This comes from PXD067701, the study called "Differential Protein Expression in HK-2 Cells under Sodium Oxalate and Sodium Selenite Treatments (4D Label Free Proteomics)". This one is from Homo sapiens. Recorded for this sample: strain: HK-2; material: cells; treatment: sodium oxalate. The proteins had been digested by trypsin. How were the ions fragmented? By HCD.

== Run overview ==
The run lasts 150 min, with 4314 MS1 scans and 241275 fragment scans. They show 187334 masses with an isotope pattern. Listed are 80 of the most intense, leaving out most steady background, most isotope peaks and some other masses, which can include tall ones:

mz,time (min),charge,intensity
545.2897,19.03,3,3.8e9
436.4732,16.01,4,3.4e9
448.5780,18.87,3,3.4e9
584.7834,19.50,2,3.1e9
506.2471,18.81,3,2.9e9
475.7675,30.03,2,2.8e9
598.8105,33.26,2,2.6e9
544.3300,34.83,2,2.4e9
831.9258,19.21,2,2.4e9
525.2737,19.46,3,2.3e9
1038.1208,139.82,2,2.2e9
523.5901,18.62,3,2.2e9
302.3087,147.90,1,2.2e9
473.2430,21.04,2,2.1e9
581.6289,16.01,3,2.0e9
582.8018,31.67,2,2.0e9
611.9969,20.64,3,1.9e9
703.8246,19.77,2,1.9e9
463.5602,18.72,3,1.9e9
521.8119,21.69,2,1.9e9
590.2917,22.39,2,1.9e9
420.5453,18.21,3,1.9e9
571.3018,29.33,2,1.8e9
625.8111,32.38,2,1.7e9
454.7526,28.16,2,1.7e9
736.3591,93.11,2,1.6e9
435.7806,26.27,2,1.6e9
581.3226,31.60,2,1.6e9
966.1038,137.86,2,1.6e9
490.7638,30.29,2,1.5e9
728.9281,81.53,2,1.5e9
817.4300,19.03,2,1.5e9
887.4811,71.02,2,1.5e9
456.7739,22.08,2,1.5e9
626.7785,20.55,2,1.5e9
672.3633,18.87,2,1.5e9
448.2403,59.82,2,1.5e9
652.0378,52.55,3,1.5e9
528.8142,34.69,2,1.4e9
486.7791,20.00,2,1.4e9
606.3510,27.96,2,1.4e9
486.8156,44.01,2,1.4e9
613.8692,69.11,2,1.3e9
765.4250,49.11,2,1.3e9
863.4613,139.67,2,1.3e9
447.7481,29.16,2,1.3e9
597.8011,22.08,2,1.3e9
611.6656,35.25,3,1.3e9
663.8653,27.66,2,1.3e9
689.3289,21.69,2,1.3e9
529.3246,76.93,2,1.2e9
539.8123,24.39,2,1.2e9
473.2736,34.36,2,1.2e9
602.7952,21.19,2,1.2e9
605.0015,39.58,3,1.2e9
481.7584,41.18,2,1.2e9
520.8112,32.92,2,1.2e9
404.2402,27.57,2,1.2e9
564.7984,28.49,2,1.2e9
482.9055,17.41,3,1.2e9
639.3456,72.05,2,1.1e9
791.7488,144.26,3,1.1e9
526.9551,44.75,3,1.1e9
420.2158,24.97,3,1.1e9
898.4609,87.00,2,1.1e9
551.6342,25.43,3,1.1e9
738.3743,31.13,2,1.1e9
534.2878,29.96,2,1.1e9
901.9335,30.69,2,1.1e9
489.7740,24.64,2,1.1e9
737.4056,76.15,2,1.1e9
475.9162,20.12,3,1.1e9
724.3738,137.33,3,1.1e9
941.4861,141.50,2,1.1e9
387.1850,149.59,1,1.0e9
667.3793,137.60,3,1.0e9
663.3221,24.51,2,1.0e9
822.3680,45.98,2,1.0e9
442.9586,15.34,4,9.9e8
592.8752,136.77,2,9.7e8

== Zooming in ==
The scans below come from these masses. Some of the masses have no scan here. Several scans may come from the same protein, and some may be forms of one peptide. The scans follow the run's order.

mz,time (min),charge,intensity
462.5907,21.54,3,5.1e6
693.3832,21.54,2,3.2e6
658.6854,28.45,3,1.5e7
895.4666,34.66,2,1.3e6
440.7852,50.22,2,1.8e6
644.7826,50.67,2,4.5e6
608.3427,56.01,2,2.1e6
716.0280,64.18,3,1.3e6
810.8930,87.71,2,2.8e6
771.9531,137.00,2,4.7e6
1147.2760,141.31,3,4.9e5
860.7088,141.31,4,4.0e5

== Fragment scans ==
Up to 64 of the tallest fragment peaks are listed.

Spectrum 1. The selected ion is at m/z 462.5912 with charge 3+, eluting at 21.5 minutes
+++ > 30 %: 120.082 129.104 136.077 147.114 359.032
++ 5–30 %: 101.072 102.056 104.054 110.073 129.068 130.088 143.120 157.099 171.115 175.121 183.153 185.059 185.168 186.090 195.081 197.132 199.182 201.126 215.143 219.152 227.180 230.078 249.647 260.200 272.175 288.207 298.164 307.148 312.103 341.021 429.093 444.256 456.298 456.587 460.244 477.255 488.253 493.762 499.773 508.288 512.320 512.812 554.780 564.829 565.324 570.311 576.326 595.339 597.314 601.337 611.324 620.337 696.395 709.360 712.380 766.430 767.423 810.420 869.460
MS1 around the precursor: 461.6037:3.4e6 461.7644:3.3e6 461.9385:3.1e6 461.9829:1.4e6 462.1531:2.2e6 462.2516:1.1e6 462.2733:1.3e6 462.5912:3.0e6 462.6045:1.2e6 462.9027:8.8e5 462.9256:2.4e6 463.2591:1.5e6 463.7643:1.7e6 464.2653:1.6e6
Leading candidate: QELQNLRDEIK
How sure: 0.90
Matched peaks: a1 101.072, E immonium 102.056, y1-H2O 129.104, y1-NH3 130.088, y1 147.114, y2 260.200, y7^2+ 444.256, precursor-H2O^3+ 456.587, y8-NH3^2+ 499.773, y8^2+ 508.288, b9-H2O^2+ 554.780, y9^2+ 564.829, b10-H2O^2+ 611.324, b6-NH3 709.360

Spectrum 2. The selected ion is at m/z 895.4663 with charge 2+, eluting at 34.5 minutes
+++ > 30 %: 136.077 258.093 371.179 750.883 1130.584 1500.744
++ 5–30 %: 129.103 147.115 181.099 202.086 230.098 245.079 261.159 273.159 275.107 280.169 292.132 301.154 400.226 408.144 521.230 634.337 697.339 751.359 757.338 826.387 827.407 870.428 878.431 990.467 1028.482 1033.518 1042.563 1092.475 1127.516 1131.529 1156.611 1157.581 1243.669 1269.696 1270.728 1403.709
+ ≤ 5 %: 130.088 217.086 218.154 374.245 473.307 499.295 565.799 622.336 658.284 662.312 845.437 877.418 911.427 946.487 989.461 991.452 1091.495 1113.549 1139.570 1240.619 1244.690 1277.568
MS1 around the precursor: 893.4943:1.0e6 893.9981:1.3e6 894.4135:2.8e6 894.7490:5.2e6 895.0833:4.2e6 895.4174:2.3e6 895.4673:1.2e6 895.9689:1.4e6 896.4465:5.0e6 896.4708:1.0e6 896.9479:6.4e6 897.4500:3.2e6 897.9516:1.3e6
Leading candidate: DEYLINSQTTEHIVK
How sure: 0.90
From: Isoleucine--tRNA ligase, mitochondrial (IARS2, Q9NSE4)
Matched peaks: y1-H2O 129.103, y1-NH3 130.088, Y immonium 136.077, y1 147.115, a2 217.086, b2 245.079, b3 408.144, b4 521.230, y9 1042.563, y10-NH3 1139.570, y10 1156.611, y11 1269.696, b11-NH3 1277.568
Another precursor seems to contribute: YQPC[+57.0215]LPSTQEDVINK, 2+, precursor 896.45. Ions: y2 261.159, b2 292.132, y3 374.245, y8 946.487, y10 1130.584, y11 1243.669, y13 1500.744

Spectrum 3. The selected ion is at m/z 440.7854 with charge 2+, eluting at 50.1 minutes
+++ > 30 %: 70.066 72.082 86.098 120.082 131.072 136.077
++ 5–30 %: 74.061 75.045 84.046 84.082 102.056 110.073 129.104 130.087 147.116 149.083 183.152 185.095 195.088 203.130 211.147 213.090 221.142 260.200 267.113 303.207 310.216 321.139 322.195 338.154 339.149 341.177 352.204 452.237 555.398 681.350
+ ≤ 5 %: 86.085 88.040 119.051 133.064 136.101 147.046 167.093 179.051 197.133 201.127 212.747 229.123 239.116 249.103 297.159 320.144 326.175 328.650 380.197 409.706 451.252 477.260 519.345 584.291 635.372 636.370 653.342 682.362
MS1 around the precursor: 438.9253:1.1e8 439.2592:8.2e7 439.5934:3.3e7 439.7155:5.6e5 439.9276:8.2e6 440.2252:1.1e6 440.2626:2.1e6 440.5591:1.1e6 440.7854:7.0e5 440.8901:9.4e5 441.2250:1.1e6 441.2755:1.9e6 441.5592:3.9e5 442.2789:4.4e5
Leading candidate: none found

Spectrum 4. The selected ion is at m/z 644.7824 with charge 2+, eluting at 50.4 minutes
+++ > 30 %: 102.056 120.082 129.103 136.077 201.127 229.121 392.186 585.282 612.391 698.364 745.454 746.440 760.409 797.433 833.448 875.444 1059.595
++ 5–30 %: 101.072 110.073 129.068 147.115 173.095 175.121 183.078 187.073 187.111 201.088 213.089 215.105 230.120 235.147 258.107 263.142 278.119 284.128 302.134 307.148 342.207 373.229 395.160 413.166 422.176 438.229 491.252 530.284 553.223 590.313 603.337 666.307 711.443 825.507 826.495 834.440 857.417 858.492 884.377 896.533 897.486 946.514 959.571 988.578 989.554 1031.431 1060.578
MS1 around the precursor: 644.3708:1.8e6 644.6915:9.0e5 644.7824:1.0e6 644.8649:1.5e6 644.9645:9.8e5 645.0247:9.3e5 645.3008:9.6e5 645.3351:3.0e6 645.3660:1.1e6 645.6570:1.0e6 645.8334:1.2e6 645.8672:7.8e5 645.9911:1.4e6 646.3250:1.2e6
Leading candidate: GAEFSMIMDC[+57.0215]K
How sure: 0.90
From: Protein RCC2 (RCC2, Q9P258)
Matched peaks: a2 101.072, E immonium 102.056, F immonium 120.082, b2 129.068, y1-H2O 129.103, y1 147.115, a3 230.120, b3 258.107, y2 307.148, y3 422.176, y4 553.223, y5 666.307, y7 884.377, y8 1031.431

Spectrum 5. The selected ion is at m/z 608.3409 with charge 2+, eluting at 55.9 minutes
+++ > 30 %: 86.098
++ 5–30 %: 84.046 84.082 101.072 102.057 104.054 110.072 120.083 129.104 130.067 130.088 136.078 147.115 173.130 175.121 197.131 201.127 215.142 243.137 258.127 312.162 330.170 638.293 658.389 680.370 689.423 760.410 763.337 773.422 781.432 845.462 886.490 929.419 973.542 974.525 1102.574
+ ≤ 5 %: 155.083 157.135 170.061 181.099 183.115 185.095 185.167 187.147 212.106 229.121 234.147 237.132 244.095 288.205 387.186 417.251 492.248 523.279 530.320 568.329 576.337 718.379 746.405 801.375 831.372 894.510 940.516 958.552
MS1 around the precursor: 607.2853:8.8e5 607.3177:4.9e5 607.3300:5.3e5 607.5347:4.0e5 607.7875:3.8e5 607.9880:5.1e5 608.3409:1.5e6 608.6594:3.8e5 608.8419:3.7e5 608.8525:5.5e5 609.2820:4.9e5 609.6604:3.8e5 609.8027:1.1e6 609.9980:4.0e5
Leading candidate: LESLDQLELR
How sure: 0.99
From: BAG family molecular chaperone regulator 2 (BAG2, O95816)
Matched peaks: E-H2O immonium 84.046, L/I immonium 86.098, Q immonium 101.072, E immonium 102.057, int. SL-CO 173.130, y1 175.121, int. SL-H2O 183.115, int. SL 201.127, a2 215.142, int. LD 229.121, b2 243.137, int. DQ 244.095, y2 288.205, b3-H2O 312.162, b3 330.170, y3 417.251, y4 530.320, y5 658.389, y6 773.422, y7 886.490, y8 973.542, y9 1102.574

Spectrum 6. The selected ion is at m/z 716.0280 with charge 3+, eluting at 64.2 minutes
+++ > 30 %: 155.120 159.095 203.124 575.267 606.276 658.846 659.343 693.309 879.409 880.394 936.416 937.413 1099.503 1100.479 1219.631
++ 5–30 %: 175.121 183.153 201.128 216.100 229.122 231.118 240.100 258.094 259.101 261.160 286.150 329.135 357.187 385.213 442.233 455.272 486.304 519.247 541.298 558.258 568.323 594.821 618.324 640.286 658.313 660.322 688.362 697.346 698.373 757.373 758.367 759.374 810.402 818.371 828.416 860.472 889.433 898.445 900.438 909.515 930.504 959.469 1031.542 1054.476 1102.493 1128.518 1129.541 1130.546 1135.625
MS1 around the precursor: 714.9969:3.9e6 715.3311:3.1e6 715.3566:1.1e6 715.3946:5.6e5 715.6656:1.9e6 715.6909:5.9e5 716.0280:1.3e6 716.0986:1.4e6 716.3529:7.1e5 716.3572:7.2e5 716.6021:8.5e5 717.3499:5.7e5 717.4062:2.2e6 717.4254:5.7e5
Leading candidate: VQYQFEMESFDSIPGLVR selected as M+1
How sure: 0.25
Could also be: MPEDQVARRGTTVQLEC[+57.0215]R (confidence 0.05); something else (confidence 0.70)
More than one peptide fits the precursor and some of the fragments.
From: Breast cancer anti-estrogen resistance protein 3 (BCAR3, O75815), if the peptide is right
Matched peaks (first sequence): y1 175.121, b4 519.247, y16^2+ 959.469, y11 1219.631

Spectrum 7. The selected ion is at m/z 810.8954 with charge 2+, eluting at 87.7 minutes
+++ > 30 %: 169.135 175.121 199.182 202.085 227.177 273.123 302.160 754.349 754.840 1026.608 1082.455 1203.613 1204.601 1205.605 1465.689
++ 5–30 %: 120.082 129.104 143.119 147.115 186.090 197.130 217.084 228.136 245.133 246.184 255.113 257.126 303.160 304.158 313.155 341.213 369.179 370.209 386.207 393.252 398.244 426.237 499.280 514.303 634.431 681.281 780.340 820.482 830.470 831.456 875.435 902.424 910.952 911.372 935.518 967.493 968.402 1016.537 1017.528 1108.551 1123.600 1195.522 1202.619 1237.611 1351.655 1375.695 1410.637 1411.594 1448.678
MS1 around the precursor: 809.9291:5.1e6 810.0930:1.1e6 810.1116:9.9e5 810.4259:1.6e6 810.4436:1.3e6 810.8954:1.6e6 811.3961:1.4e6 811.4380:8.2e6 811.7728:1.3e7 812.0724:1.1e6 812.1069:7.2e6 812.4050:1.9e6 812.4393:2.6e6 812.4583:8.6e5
Leading candidate: IPGSALNGMVEMMDR
How sure: 0.99
From: Isoleucine--tRNA ligase, mitochondrial (IARS2, Q9NSE4)
Matched peaks: y1 175.121, y2-NH3 273.123, a5 398.244, b5 426.237, y5 681.281, y14^2+ 754.349, y6 780.340, y7 911.372, y8 968.402, y9 1082.455, y10 1195.522, y13 1410.637

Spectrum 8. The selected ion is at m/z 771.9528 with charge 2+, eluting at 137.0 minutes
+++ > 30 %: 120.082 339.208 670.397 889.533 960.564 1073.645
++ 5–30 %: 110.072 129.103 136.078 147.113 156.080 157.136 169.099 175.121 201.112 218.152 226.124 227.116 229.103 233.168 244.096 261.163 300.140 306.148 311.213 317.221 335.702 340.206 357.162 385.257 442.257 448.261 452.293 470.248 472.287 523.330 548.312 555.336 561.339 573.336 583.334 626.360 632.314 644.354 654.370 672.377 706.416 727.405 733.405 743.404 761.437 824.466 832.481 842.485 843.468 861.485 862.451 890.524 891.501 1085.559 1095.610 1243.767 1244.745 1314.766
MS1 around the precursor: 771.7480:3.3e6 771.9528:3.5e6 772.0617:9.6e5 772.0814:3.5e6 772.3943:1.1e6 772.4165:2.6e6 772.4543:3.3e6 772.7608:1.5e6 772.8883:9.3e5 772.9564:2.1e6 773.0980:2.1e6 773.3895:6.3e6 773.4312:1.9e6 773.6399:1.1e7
Leading candidate: MPAGLIAGASLLMVAK
How sure: 0.99
From: Transmembrane protein 14C (TMEM14C, Q9P0S9)
Matched peaks: y1-H2O 129.103, y1 147.113, y2 218.152, b2 229.103, b3 300.140, y3 317.221, int. PAGL 339.208, b4 357.162, y4 448.261, int. PAGLI 452.293, b5 470.248, int. PAGLIA 523.330, a6 555.336, y5 561.339, b6 583.334, b7 654.370, y15^2+ 706.416, y9 889.533, y10 960.564, y11 1073.645, y13 1243.767

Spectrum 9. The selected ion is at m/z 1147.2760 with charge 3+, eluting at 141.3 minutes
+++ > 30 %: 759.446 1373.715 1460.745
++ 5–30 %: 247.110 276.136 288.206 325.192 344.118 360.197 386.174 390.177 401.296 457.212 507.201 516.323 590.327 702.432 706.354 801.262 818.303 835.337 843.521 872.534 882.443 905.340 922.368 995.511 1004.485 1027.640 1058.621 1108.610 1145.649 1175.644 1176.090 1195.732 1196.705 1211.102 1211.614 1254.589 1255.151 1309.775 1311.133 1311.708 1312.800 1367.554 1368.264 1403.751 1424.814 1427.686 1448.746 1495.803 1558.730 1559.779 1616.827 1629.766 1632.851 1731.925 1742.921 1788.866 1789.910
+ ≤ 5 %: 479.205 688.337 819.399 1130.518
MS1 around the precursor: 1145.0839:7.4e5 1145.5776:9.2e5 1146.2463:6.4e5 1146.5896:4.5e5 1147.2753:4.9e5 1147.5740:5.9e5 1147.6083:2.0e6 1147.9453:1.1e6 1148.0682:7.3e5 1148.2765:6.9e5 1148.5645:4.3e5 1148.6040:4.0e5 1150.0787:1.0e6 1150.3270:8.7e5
Leading candidate: YTLEQALLSASQEIEMHADNPAAIQTVVLQR
How sure: 0.90
From: Pleckstrin homology domain-containing family A member 5 (PLEKHA5, Q9HAU0)
Matched peaks: b2-H2O 247.110, b3-H2O 360.197, b6-H2O 688.337, b6 706.354, y7 843.521, y9 1027.640, y11 1195.732, y22^2+ 1211.102, y22^2+ iso1 1211.614, y12 1309.775, y13 1424.814, y14 1495.803, y15 1632.851, b16-H2O 1789.910

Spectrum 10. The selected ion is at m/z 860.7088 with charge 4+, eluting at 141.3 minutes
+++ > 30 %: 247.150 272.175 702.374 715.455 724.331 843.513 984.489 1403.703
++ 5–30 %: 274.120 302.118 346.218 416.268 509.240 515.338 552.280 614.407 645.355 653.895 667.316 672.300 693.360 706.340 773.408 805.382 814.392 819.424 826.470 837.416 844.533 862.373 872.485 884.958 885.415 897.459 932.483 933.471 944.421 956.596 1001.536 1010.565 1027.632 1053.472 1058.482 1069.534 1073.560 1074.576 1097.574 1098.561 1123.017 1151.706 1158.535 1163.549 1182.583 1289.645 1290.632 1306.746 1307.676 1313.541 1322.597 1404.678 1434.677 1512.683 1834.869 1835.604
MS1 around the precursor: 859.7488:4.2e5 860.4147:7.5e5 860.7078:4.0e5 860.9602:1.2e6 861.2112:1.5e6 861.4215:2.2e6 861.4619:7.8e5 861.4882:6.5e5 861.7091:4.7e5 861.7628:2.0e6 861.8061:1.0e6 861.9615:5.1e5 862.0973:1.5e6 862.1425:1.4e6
The same neutral mass as scan 9, at another charge and at about the same time. Shared peaks include that scan's b6, y7 and y9.
Leading candidate: YTLEQALLSASQEIEMHADNPAAIQTVVLQR
How sure: 0.90
From: Pleckstrin homology domain-containing family A member 5 (PLEKHA5, Q9HAU0)
Matched peaks: y3 416.268, y4 515.338, y5 614.407, b6 706.340, y6 715.455, b7 819.424, y7-NH3 826.470, y7 843.513, y8 956.596, b9-H2O 1001.536, y9 1027.632, b10-NH3 1073.560, b20^2+ 1123.017, b24-NH3^2+ 1290.632, b26-H2O^2+ 1404.678
Another precursor seems to contribute: LFEYGGFPPEANYLFLGDYVDR, 3+, precursor 861.43. Ions: y4 552.280, b6 667.316, y6 724.331, y7 837.416, y8 984.489, y9 1097.574

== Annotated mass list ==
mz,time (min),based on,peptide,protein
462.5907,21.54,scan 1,QELQNLRDEIK,-
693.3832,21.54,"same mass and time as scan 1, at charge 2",QELQNLRDEIK,-
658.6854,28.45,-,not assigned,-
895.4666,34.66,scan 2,DEYLINSQTTEHIVK,IARS2
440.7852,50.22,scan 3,not assigned,-
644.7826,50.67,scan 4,GAEFSMIMDC[+57.0215]K,RCC2
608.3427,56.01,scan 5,LESLDQLELR,BAG2
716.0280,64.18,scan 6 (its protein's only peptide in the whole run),VQYQFEMESFDSIPGLVR selected as M+1 (only a guess),"BCAR3, if the peptide is right (rests on one peptide)"
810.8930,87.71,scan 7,IPGSALNGMVEMMDR,IARS2
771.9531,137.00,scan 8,MPAGLIAGASLLMVAK,TMEM14C
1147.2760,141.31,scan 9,YTLEQALLSASQEIEMHADNPAAIQTVVLQR,PLEKHA5
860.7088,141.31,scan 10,YTLEQALLSASQEIEMHADNPAAIQTVVLQR,PLEKHA5

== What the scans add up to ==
- Scans 2 and 7: 2 peptides of Isoleucine--tRNA ligase, mitochondrial (IARS2, Q9NSE4). These scans cover residues 502-516 and 541-555 of its 1012 residues.